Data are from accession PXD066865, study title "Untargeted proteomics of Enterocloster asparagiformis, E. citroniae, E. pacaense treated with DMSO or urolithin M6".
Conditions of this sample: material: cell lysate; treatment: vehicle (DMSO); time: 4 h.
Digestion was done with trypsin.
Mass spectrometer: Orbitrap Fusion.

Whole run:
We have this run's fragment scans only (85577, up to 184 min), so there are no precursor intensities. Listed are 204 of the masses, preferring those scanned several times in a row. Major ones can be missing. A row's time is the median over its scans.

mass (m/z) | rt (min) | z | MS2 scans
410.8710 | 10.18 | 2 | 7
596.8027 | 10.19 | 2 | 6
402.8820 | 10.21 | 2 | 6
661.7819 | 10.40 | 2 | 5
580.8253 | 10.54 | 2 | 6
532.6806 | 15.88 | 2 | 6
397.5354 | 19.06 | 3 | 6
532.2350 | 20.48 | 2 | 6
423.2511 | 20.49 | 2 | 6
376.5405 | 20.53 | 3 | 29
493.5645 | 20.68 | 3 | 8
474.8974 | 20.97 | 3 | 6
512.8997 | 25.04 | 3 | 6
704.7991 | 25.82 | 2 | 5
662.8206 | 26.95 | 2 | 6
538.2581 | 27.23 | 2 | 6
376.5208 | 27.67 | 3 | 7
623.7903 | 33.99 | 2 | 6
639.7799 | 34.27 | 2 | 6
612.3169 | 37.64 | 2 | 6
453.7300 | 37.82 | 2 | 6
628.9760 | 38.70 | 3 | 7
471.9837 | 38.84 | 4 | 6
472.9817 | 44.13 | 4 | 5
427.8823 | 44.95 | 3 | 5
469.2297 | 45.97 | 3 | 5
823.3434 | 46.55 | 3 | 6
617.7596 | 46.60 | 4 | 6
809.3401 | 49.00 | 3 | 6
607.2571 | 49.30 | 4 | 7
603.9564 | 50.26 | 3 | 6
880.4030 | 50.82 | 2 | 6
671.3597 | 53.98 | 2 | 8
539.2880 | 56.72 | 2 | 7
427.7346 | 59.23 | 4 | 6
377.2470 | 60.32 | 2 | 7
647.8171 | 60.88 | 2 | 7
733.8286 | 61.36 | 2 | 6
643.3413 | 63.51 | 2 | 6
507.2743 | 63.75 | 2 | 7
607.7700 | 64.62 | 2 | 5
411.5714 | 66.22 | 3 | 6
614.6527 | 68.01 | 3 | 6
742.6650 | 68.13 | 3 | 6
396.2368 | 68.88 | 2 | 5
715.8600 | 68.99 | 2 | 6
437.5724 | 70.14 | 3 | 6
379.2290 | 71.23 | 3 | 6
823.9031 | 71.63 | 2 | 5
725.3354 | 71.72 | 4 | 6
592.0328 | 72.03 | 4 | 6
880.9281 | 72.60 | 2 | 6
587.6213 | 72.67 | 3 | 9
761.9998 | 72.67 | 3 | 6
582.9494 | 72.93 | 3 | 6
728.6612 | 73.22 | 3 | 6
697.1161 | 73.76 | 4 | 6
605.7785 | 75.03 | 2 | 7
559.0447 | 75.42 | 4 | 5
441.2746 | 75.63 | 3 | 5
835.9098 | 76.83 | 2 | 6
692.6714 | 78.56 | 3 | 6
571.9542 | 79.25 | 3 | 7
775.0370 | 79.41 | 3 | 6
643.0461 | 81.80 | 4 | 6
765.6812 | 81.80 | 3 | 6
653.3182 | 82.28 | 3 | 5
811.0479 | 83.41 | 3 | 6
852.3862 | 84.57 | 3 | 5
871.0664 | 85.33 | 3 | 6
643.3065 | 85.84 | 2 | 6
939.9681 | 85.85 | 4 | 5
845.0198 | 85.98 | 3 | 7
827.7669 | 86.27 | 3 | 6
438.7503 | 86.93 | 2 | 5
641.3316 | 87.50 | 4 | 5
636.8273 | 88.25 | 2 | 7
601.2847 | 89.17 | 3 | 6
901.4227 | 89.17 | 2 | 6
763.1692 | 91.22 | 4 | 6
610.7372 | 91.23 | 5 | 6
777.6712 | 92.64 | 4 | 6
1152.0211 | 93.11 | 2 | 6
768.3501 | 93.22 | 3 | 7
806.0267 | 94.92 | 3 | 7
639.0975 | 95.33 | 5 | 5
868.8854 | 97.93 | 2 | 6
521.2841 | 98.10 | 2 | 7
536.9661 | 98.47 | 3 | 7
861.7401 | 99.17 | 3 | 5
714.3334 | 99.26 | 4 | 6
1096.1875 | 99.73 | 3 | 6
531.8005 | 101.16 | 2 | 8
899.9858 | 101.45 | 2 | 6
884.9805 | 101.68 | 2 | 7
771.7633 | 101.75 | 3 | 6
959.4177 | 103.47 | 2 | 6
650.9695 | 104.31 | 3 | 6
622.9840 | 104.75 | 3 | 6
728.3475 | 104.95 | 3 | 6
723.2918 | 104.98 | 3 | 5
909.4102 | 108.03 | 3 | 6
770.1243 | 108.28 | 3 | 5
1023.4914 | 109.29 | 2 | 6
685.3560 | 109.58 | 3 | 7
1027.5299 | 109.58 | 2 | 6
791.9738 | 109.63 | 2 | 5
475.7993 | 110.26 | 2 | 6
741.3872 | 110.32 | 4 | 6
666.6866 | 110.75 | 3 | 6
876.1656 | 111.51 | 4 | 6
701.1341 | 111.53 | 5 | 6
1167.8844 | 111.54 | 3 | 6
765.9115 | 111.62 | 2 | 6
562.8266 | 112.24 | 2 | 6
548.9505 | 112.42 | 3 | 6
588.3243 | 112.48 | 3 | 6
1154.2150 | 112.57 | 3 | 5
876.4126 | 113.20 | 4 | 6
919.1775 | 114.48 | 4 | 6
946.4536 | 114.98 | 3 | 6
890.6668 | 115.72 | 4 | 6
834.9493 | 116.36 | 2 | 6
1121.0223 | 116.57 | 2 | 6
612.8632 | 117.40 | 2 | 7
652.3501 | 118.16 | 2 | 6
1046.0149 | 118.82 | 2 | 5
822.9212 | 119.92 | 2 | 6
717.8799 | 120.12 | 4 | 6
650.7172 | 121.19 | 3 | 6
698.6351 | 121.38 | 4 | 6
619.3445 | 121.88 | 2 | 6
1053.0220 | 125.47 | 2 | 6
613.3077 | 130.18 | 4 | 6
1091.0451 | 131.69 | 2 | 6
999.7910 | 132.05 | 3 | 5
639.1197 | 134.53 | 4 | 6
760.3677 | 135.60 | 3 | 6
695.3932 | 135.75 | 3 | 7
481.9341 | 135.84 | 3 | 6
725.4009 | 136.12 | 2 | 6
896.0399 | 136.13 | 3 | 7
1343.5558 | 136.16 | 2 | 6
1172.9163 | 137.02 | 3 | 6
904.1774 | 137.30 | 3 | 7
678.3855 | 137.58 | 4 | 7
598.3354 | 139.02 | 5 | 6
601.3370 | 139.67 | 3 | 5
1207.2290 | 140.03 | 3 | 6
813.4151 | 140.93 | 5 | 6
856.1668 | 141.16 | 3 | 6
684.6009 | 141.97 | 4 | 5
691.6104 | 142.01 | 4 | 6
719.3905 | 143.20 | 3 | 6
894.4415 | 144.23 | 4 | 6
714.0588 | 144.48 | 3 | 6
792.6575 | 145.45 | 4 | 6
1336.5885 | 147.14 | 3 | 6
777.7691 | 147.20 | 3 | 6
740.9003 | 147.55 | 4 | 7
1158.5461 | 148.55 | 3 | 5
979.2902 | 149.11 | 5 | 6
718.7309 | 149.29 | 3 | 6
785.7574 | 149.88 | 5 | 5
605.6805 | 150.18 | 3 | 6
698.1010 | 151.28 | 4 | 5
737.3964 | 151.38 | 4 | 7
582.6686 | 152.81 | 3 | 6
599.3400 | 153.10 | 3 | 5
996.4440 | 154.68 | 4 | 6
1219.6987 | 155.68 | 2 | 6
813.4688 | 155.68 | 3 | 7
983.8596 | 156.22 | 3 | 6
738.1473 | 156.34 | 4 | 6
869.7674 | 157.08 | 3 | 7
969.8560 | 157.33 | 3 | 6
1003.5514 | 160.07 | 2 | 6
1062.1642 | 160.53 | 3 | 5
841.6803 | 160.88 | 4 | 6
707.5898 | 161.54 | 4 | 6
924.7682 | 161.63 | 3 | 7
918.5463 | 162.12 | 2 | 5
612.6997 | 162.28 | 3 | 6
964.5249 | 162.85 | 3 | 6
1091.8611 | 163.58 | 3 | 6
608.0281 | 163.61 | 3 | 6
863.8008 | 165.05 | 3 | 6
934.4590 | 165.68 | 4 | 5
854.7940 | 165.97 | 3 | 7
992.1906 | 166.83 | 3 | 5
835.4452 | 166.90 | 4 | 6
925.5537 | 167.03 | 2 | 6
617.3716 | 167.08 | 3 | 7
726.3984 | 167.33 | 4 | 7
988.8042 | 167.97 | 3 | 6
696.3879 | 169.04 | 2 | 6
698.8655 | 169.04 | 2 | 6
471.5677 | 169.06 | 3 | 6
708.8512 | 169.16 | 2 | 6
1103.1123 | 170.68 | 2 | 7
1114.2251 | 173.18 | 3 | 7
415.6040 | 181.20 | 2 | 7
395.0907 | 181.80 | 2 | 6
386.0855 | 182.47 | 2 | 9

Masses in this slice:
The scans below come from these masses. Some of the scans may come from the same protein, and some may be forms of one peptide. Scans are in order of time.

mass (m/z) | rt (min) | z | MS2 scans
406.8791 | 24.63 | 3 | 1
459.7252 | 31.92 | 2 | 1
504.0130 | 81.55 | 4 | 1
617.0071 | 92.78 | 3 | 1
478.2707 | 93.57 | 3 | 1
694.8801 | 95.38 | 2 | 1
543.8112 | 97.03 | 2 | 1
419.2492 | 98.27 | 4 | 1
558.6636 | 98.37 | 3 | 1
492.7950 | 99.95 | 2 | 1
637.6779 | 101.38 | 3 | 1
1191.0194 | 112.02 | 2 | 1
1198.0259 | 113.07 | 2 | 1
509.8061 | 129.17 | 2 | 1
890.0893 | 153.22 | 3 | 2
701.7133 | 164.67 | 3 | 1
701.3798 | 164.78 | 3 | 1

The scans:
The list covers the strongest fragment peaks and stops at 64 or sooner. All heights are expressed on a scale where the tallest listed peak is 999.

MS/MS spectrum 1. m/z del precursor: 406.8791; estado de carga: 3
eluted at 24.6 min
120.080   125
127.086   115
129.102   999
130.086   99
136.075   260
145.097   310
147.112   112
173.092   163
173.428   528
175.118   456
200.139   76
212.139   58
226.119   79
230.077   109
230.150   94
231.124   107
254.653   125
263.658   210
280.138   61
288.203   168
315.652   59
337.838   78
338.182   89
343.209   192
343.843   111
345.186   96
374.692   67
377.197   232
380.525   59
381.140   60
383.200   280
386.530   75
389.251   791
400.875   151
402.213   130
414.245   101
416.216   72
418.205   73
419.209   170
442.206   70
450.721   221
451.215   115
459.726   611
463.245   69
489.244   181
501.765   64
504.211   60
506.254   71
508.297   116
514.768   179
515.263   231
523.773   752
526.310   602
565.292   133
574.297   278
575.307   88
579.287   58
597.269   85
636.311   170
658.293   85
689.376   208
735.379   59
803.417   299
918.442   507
Likeliest peptide: ATKDNYHTIR [firm]
Protein: SH3 domain-containing protein (WMQ36_08485, A0ABV1D3P0, Enterocloster hominis)
Peak identities:
immonium Y: 136.075
a2+: 145.097
b2+: 173.092
y1+: 175.118
internal TK-H2O: 212.139
internal DN: 230.077
internal TK: 230.150
y4-H2O++: 254.653
y4++: 263.658
y2+: 288.203
y5++: 345.186
y9+++: 383.200
y3+: 389.251
parent-H2O+++: 400.875
y6++: 402.213
b4+: 416.216
y7-H2O++: 450.721
y7-NH3++: 451.215
y7++: 459.726
y4-H2O+: 508.297
y8-H2O++: 514.768
y8-NH3++: 515.263
y8++: 523.773
y4+: 526.310
y9-H2O++: 565.292
y9++: 574.297
y5+: 689.376
y6+: 803.417
y7+: 918.442

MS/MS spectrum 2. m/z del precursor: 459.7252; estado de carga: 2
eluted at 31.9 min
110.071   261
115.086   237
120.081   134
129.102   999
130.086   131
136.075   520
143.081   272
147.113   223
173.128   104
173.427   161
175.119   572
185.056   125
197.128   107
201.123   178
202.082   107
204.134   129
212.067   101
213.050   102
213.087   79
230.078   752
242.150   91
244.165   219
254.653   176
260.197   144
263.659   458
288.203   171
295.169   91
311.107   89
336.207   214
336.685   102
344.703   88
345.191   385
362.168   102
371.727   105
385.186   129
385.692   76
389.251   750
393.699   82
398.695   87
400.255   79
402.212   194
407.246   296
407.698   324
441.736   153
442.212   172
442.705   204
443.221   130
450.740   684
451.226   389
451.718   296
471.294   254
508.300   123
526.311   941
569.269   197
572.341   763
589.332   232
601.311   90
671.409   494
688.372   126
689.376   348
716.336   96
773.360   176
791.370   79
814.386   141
Relative to scan 1, this peptide measures about 300.18 Da lighter. Recurring here: that scan's y1+, y2+, y3+, y4+, y4++, y5+, y5++ and y6++.
Likeliest peptide: DNYHTIR [firm]
Protein: SH3 domain-containing protein (WMQ36_08485, A0ABV1D3P0, Enterocloster hominis)
Peak identities:
immonium H: 110.071
immonium Y: 136.075
y1+: 175.119
a2+: 202.082
b2-H2O+: 212.067
b2-NH3+: 213.050
b2+: 230.078
y4-H2O++: 254.653
y4++: 263.659
y2+: 288.203
y5++: 345.191
y3+: 389.251
y6-NH3++: 393.699
y6++: 402.212
y4-H2O+: 508.300
y4+: 526.311
y5+: 689.376

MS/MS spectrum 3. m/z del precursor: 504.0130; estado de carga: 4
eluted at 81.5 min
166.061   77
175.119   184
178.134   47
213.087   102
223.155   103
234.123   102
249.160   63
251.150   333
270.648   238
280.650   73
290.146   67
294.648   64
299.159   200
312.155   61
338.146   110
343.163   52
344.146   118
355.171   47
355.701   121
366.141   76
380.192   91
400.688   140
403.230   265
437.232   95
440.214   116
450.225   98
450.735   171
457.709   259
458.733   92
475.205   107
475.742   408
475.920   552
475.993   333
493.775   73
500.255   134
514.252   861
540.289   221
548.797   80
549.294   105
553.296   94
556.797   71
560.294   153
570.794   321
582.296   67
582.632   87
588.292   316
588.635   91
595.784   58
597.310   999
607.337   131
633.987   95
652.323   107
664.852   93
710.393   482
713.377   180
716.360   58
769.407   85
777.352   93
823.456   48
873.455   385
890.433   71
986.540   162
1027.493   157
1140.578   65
Likeliest peptide: LHEAHPDVQIYIGHLDR [firm]
Protein: uracil phosphoribosyltransferase (CLOSTASPAR_02665, C0D083, [Clostridium] asparagiforme)
Peak identities:
y1+: 175.119
internal PD: 213.087
a2+: 223.155
b2+: 251.150
y4++: 270.648
y2+: 290.146
b5++: 294.648
y5++: 299.159
internal PDV: 312.155
internal HEA: 338.146
internal DVQ: 343.163
y6++: 355.701
b3+: 380.192
b7++: 400.688
y3+: 403.230
y7++: 437.232
internal PDVQ: 440.214
b8++: 450.225
internal HEAH: 475.205
y16++++: 475.742
y12+++: 475.920
y16++++ 13C: 475.993
y8++: 493.775
b9++: 514.252
y4+: 540.289
y9-H2O++: 548.797
y9-NH3++: 549.294
internal PDVQI: 553.296
a5+: 560.294
b10++: 570.794
b5+: 588.292
y5+: 597.310
y10++: 607.337
y16+++: 633.987
b11++: 652.323
y11++: 664.852
y6+: 710.393
y12++: 713.377
internal PDVQIY: 716.360
y7+: 873.455
y8+: 986.540
b9+: 1027.493
b10+: 1140.578

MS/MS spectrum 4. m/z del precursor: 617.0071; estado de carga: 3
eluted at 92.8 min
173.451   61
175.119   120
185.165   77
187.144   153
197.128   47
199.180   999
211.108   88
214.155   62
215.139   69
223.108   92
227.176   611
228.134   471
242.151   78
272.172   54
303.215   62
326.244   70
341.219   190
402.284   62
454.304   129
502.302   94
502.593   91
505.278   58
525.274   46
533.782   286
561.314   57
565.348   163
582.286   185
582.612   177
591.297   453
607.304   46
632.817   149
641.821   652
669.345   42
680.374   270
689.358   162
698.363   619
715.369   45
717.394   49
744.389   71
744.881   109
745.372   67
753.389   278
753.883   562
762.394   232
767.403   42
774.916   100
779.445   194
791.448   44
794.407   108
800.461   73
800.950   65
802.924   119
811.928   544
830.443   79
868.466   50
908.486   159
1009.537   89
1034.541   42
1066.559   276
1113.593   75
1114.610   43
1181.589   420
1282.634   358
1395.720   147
Likeliest peptide: IIVQLTN(+0.98)GTEVDYVKR [firm]
Protein: a variant or close relative of SH3 domain-containing protein (WMQ36_08485, A0ABV1D3P0, Enterocloster hominis)
Peak identities:
y1+: 175.119
internal LT-CO: 187.144
internal LT-H2O: 197.128
a2+: 199.180
internal QL-CO: 214.155
internal LT: 215.139
b2+: 227.176
internal VQ: 228.134
internal QL: 242.151
y2+: 303.215
b3+: 326.244
internal IVQ: 341.219
y3+: 402.284
b4+: 454.304
y9-NH3++: 525.274
y9++: 533.782
y4+: 565.348
y10-H2O++: 582.286
y10++: 591.297
y11-H2O++: 632.817
y11++: 641.821
y5+: 680.374
y12-H2O++: 689.358
y12++: 698.363
y13-H2O++: 753.389
y13-NH3++: 753.883
y13++: 762.394
y6+: 779.445
y14-H2O++: 802.924
y14++: 811.928
y15++: 868.466
y7+: 908.486
y8+: 1009.537
y9+: 1066.559
y10+: 1181.589
y11+: 1282.634
y12+: 1395.720

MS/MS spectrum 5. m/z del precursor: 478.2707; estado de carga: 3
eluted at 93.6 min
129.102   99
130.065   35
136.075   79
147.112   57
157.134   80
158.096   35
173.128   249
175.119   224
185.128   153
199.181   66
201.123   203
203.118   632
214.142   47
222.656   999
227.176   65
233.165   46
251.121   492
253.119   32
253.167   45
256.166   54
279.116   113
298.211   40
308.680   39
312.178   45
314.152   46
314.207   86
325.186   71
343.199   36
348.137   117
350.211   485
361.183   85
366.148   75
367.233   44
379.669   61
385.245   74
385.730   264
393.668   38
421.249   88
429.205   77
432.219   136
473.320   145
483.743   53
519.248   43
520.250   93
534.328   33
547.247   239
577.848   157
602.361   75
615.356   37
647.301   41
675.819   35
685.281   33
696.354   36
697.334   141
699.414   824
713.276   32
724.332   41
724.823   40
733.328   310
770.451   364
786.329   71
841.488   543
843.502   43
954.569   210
Likeliest peptide: FMSIIAAPEGLKR [firm]
Protein: uracil phosphoribosyltransferase (CLOSTASPAR_02665, C0D083, [Clostridium] asparagiforme)
Peak identities:
internal IA-CO: 157.134
internal SI-CO: 173.128
y1+: 175.119
internal IA: 185.128
internal II-CO: 199.181
internal SI: 201.123
internal II: 227.176
a2+: 251.121
internal IAA: 256.166
b2+: 279.116
internal IIA: 298.211
internal SII: 314.207
b3-H2O+: 348.137
y6++: 350.211
b3+: 366.148
internal SIIA: 385.245
y7++: 385.730
y8++: 421.249
y4+: 473.320
y10++: 534.328
y11++: 577.848
y5+: 602.361
y6+: 699.414
y7+: 770.451
y8+: 841.488
y9+: 954.569

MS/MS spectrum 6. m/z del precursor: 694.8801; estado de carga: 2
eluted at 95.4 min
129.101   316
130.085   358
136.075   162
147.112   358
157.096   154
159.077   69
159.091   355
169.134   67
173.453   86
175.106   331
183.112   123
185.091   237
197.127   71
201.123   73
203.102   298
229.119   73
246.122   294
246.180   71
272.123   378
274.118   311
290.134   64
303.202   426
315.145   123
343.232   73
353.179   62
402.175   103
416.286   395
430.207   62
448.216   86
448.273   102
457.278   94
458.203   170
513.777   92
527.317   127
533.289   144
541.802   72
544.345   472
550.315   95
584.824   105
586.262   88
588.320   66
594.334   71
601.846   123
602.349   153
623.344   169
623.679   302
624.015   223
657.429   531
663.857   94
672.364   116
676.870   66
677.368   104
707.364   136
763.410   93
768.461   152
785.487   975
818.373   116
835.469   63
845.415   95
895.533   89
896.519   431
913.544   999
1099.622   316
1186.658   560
Likeliest peptide: TTSWQQIQLGVK [firm]
Protein: SH3 domain-containing protein (WMQ36_08485, A0ABV1D3P0, Enterocloster hominis)
Peak identities:
y1-H2O+: 129.101
y1-NH3+: 130.085
y1+: 147.112
internal GV: 157.096
immonium W: 159.091
a2+: 175.106
b2-H2O+: 185.091
b2+: 203.102
internal SW-CO: 246.122
y2+: 246.180
b3-H2O+: 272.123
internal SW: 274.118
b3+: 290.134
y3+: 303.202
internal WQ: 315.145
internal SWQ: 402.175
y4+: 416.286
y8++: 457.278
b4-H2O+: 458.203
y5-NH3+: 527.317
y9-NH3++: 541.802
y5+: 544.345
y9++: 550.315
y10-H2O++: 584.824
b5-H2O+: 586.262
y6+: 657.429
y7-NH3+: 768.461
y7+: 785.487
b7+: 845.415
y8-NH3+: 896.519
y8+: 913.544
y9+: 1099.622
y10+: 1186.658

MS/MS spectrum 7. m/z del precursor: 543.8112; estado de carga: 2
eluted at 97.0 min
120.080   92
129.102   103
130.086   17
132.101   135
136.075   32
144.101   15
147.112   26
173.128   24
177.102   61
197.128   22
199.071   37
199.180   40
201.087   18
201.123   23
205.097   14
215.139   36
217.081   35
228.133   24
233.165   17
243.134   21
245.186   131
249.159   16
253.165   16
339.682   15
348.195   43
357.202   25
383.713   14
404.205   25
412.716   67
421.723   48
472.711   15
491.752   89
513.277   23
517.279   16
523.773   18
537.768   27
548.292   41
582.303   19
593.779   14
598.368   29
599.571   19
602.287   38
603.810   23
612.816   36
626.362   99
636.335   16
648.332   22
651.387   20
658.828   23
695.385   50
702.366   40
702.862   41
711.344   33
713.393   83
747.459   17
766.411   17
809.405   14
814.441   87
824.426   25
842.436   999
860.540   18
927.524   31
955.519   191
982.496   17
Likeliest peptide: IRENLSEIL [firm]
Protein: Methylenetetrahydrofolate reductase (metF, A0A3E2VMZ8, Enterocloster citroniae)
Peak identities:
y1+: 132.101
internal LS-CO: 173.128
internal SE-H2O: 199.071
internal LS: 201.123
internal EI-CO: 215.139
internal SE: 217.081
internal NL: 228.133
internal EI: 243.134
y2+: 245.186
b2-NH3+: 253.165
b6-H2O++: 348.195
b6++: 357.202
b7-H2O++: 412.716
b7++: 421.723
b4+: 513.277
a5+: 598.368
b5+: 626.362
b6-H2O+: 695.385
b6+: 713.393
a7+: 814.441
b7-H2O+: 824.426
b7+: 842.436
a8+: 927.524
b8+: 955.519

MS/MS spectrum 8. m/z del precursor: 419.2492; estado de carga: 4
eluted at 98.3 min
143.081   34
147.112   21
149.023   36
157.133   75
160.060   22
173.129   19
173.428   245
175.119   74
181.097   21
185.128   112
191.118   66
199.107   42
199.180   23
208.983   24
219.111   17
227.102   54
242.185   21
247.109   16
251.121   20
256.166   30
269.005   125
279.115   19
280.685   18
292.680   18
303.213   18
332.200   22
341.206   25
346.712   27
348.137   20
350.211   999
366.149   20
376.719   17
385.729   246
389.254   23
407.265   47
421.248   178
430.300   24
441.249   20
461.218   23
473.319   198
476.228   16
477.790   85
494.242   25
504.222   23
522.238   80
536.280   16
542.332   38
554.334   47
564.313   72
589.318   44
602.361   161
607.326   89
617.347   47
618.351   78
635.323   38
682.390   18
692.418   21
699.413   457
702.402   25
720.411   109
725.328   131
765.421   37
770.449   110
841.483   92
Against scan 5, the neutral mass is about 241.18 Da heavier. Recurring here: scan 5's y4+, y5+, y6+, y6++, y7+, y7++, y8+ and y8++. Shifted by that mass: scan 5's b3+ to 607.326 (b5+ here).
Likeliest peptide: IKFMSIIAAPEGLKR [firm]
Protein: uracil phosphoribosyltransferase (CLOSTASPAR_02665, C0D083, [Clostridium] asparagiforme)
Peak identities:
internal AA: 143.081
internal IA-CO: 157.133
y1+: 175.119
internal IA: 185.128
internal PE-CO: 199.107
internal PE: 227.102
b2+: 242.185
internal FM-CO: 251.121
internal IAA: 256.166
internal FM: 279.115
y5-H2O++: 292.680
y2+: 303.213
y6-H2O++: 341.206
internal FMS-H2O: 348.137
y6++: 350.211
internal FMS: 366.149
y7-H2O++: 376.719
y7++: 385.729
b3+: 389.254
y8++: 421.248
y4+: 473.319
y9++: 477.790
internal KFMS: 494.242
b5-H2O+: 589.318
y5+: 602.361
b5+: 607.326
y6-NH3+: 682.390
a6+: 692.418
y6+: 699.413
b6-H2O+: 702.402
b6+: 720.411
y7+: 770.449
y8+: 841.483

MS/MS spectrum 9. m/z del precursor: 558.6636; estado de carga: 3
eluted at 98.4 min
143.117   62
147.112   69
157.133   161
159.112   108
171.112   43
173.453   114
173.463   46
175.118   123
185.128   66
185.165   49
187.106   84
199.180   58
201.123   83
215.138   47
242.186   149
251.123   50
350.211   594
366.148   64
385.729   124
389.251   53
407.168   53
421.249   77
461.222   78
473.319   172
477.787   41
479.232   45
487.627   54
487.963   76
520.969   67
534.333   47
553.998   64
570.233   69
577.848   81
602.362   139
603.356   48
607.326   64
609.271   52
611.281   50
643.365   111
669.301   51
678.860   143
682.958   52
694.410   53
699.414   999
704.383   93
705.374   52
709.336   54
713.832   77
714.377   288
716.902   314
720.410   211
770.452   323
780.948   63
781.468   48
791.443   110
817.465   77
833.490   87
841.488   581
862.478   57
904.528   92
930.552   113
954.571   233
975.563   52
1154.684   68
Same neutral mass as scan 8, at another charge and at about the same time. The peaks in common include that scan's y5+, y6+, y6++, y7+, y7++, y8+, y8++ and y9++.
Likeliest peptide: IKFMSIIAAPEGLKR [firm]
Protein: uracil phosphoribosyltransferase (CLOSTASPAR_02665, C0D083, [Clostridium] asparagiforme)
Peak identities:
internal GL-CO: 143.117
internal IA-CO: 157.133
internal GL: 171.112
y1+: 175.118
internal IA: 185.128
internal SI: 201.123
b2+: 242.186
y6++: 350.211
internal FMS: 366.148
y7++: 385.729
b3+: 389.251
y8++: 421.249
y4+: 473.319
y9++: 477.787
internal FMSI: 479.232
y14+++: 520.969
y10++: 534.333
y11++: 577.848
y5+: 602.362
b5+: 607.326
y12++: 643.365
y6+: 699.414
y13++: 716.902
b6+: 720.410
y7+: 770.452
y14++: 780.948
b7+: 833.490
y8+: 841.488
b8+: 904.528
y9+: 954.571
b9+: 975.563
y11+: 1154.684

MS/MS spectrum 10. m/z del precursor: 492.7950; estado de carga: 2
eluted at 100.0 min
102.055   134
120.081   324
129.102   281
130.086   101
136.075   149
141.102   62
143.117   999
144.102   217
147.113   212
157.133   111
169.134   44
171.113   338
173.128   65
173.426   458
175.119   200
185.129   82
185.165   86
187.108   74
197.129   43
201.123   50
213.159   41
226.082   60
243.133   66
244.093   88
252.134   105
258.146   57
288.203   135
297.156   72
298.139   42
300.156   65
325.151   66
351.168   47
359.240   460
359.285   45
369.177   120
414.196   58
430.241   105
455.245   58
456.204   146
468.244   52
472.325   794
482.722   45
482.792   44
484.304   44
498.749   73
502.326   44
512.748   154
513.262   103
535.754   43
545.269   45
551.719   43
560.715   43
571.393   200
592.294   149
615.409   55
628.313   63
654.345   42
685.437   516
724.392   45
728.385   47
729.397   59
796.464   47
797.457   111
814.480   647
Likeliest peptide: GIENVLALR [firm]
Protein: Methylenetetrahydrofolate reductase (metF, A0A3E2VMZ8, Enterocloster citroniae)
Peak identities:
immonium E: 102.055
a2+: 143.117
internal LA-CO: 157.133
b2+: 171.113
y1+: 175.119
internal LA: 185.129
internal VL-CO: 185.165
internal VL: 213.159
internal EN-H2O: 226.082
internal IE: 243.133
internal EN: 244.093
y2+: 288.203
b3+: 300.156
y3+: 359.240
b4+: 414.196
y4+: 472.325
b5+: 513.262
y5+: 571.393
y6+: 685.437
y7-H2O+: 796.464
y7-NH3+: 797.457
y7+: 814.480

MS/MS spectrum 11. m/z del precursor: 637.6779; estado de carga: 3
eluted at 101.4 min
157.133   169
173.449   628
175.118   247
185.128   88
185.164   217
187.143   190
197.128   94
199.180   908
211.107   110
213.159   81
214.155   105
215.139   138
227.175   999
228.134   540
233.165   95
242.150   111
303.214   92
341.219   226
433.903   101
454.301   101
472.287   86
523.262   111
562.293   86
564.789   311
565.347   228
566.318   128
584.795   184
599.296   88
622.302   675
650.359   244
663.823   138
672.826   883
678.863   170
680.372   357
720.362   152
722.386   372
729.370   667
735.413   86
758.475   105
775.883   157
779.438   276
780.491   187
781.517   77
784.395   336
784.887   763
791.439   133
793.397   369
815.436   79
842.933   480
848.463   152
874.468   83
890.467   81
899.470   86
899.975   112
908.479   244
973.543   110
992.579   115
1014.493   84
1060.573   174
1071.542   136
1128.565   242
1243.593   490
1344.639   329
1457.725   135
Likeliest peptide: ILVQLTN(+0.98)GYEVDYVKR [firm]
Protein: SH3 domain-containing protein (WMQ36_08485, A0ABV1D3P0, Enterocloster hominis)
Peak identities:
y1+: 175.118
internal LV-CO: 185.164
internal LT-CO: 187.143
internal LT-H2O: 197.128
a2+: 199.180
internal LV: 213.159
internal QL-CO: 214.155
internal LT: 215.139
b2+: 227.175
internal VQ: 228.134
internal QL: 242.150
y2+: 303.214
internal LVQ: 341.219
b4+: 454.301
y9++: 564.789
y4+: 565.347
y10++: 622.302
y11-H2O++: 663.823
y11++: 672.826
y5+: 680.372
y12-H2O++: 720.362
y12++: 729.370
y6+: 779.438
y13-H2O++: 784.395
y13-NH3++: 784.887
y13++: 793.397
y14++: 842.933
y7-H2O+: 890.467
y15++: 899.470
y15++ 13C: 899.975
y7+: 908.479
y8+: 1071.542
y9+: 1128.565
y10+: 1243.593
y11+: 1344.639
y12+: 1457.725

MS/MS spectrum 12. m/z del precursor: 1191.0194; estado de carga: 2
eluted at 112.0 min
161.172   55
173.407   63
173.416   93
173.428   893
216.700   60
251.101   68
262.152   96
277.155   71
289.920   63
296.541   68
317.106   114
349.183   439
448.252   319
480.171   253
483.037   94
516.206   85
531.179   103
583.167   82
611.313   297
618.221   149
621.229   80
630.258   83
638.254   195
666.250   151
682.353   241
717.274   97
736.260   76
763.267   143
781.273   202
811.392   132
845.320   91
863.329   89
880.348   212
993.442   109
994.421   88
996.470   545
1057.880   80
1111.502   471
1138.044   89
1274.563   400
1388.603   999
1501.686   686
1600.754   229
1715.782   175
Likeliest peptide: YSNDWDVINYDGQEAYVSSR [firm]
Protein: a variant or close relative of SH3 domain-containing protein (WMQ36_08485, A0ABV1D3P0, Enterocloster hominis)
Peak identities:
b2+: 251.101
y2+: 262.152
internal SND: 317.106
y3+: 349.183
y4+: 448.252
b4+: 480.171
internal DWDV: 516.206
internal NDWD: 531.179
y5+: 611.313
a5+: 638.254
b5+: 666.250
y6+: 682.353
b6-H2O+: 763.267
b6+: 781.273
y7+: 811.392
b7+: 880.348
y9+: 996.470
y10+: 1111.502
y11+: 1274.563
y12+: 1388.603
y13+: 1501.686
y14+: 1600.754
y15+: 1715.782

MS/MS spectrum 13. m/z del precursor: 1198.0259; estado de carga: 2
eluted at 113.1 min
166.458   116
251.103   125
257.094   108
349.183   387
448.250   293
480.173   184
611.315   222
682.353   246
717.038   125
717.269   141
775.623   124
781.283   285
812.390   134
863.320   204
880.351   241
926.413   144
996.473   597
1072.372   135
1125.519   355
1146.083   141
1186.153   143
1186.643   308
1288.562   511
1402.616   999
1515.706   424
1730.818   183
Likeliest peptide: YSNDWDVINYEGQEAYVSSR [firm]
Protein: SH3 domain-containing protein (WMQ36_08485, A0ABV1D3P0, Enterocloster hominis)
Peak identities:
b2+: 251.103
y3+: 349.183
y4+: 448.250
b4+: 480.173
y5+: 611.315
y6+: 682.353
b6+: 781.283
b7-NH3+: 863.320
b7+: 880.351
y9+: 996.473
y10+: 1125.519
y12+: 1402.616
y13+: 1515.706

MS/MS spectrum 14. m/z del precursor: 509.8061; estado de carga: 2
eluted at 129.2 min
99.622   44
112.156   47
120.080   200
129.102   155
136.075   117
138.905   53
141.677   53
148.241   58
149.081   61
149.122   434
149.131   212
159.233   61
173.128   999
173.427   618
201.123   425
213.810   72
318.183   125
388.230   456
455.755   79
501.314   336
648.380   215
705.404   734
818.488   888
Likeliest peptide: SILGFLGVGR [firm]
Protein: VCBS repeat-containing protein (WMQ36_24075, A0ABV1DCD5, Enterocloster hominis)
Peak identities:
immonium F: 120.080
a2+: 173.128
b2+: 201.123
internal LGF: 318.183
y4+: 388.230
y5+: 501.314
y6+: 648.380
y7+: 705.404
y8+: 818.488

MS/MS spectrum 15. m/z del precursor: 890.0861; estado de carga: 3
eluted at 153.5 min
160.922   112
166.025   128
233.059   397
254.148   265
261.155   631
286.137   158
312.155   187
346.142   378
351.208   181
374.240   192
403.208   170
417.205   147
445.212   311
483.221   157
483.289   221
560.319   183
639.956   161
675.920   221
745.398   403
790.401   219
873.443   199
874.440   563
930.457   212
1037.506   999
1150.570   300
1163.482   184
Likeliest peptide: AC[+58.0055]LVEGDLSDTIDQLYEGQWINK [good]
Protein: SH3 domain-containing protein (WMQ36_08485, A0ABV1D3P0, Enterocloster hominis)
Peak identities:
b2+: 233.059
y2+: 261.155
b3+: 346.142
y3+: 374.240
b4+: 445.212
y4+: 560.319
y6+: 745.398
y7+: 874.440
y8+: 1037.506

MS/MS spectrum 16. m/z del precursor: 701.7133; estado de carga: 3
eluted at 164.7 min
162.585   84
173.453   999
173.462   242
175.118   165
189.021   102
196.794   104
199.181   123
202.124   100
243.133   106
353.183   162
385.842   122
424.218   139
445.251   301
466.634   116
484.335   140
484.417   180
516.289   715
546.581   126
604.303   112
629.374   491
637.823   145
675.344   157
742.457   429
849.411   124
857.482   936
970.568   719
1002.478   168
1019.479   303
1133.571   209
Likeliest peptide: QAGIAYATDQIIDLIANGVR isolated at M+1 [firm]
Protein: Methylenetetrahydrofolate reductase (metF, A0A3E2VMZ8, Enterocloster citroniae)
Peak identities:
y1+: 175.118
b4-NH3+: 353.183
b5-NH3+: 424.218
y4+: 445.251
y5+: 516.289
b6+: 604.303
y6+: 629.374
b7+: 675.344
y7+: 742.457
y8+: 857.482
y9+: 970.568
b10+: 1019.479

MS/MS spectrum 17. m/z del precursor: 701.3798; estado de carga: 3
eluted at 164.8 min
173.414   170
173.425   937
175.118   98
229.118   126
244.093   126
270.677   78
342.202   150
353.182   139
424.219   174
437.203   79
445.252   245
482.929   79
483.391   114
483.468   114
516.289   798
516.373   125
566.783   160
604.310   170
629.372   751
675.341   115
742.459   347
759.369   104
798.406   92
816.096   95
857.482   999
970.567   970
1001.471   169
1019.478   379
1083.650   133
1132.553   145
Likeliest peptide: QAGIAYATDQIIDLIANGVR [firm]
Protein: Methylenetetrahydrofolate reductase (metF, A0A3E2VMZ8, Enterocloster citroniae)
Peak identities:
y1+: 175.118
internal ID: 229.118
internal DQ: 244.093
internal IID: 342.202
b4-NH3+: 353.182
b5-NH3+: 424.219
y4+: 445.252
y5+: 516.289
b6+: 604.310
y6+: 629.372
b7+: 675.341
y7+: 742.459
b8-NH3+: 759.369
y8+: 857.482
y9+: 970.567
b10-H2O+: 1001.471
b10+: 1019.478
y10+: 1083.650
b11+: 1132.553

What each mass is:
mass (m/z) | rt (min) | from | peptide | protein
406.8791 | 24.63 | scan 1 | ATKDNYHTIR | SH3 domain-containing protein (A0ABV1D3P0)
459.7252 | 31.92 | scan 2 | DNYHTIR | SH3 domain-containing protein (A0ABV1D3P0)
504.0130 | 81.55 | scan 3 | LHEAHPDVQIYIGHLDR | uracil phosphoribosyltransferase (C0D083)
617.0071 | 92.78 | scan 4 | IIVQLTN(+0.98)GTEVDYVKR | a variant or close relative of SH3 domain-containing protein (A0ABV1D3P0)
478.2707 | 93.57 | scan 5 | FMSIIAAPEGLKR | uracil phosphoribosyltransferase (C0D083)
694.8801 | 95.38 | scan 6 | TTSWQQIQLGVK | SH3 domain-containing protein (A0ABV1D3P0)
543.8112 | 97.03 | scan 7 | IRENLSEIL | metF
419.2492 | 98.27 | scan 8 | IKFMSIIAAPEGLKR | uracil phosphoribosyltransferase (C0D083)
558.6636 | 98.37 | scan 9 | IKFMSIIAAPEGLKR | uracil phosphoribosyltransferase (C0D083)
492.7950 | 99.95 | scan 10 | GIENVLALR | metF
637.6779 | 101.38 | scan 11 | ILVQLTN(+0.98)GYEVDYVKR | SH3 domain-containing protein (A0ABV1D3P0)
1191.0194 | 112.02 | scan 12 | YSNDWDVINYDGQEAYVSSR | a variant or close relative of SH3 domain-containing protein (A0ABV1D3P0)
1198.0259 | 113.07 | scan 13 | YSNDWDVINYEGQEAYVSSR | SH3 domain-containing protein (A0ABV1D3P0)
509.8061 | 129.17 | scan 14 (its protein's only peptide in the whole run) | SILGFLGVGR | VCBS repeat-containing protein (A0ABV1DCD5) (rests on one peptide)
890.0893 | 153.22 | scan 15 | AC[+58.0055]LVEGDLSDTIDQLYEGQWINK | SH3 domain-containing protein (A0ABV1D3P0)
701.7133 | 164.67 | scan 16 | QAGIAYATDQIIDLIANGVR isolated at M+1 | metF
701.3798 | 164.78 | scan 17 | QAGIAYATDQIIDLIANGVR | metF

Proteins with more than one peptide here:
- Scans 1, 2, 4, 6, 11, 12, 13 and 15: 8 peptides of SH3 domain-containing protein (WMQ36_08485, A0ABV1D3P0, Enterocloster hominis) or of its close relatives.
- Scans 3, 5, 8 and 9: 3 peptides of uracil phosphoribosyltransferase (CLOSTASPAR_02665, C0D083, [Clostridium] asparagiforme). These scans cover residues 63-94 of its 117 residues.
- Scans 7, 10, 16 and 17: 3 peptides of Methylenetetrahydrofolate reductase (metF, A0A3E2VMZ8, Enterocloster citroniae). These scans cover residues 98-106, 241-260 and 276-284 of its 284 residues.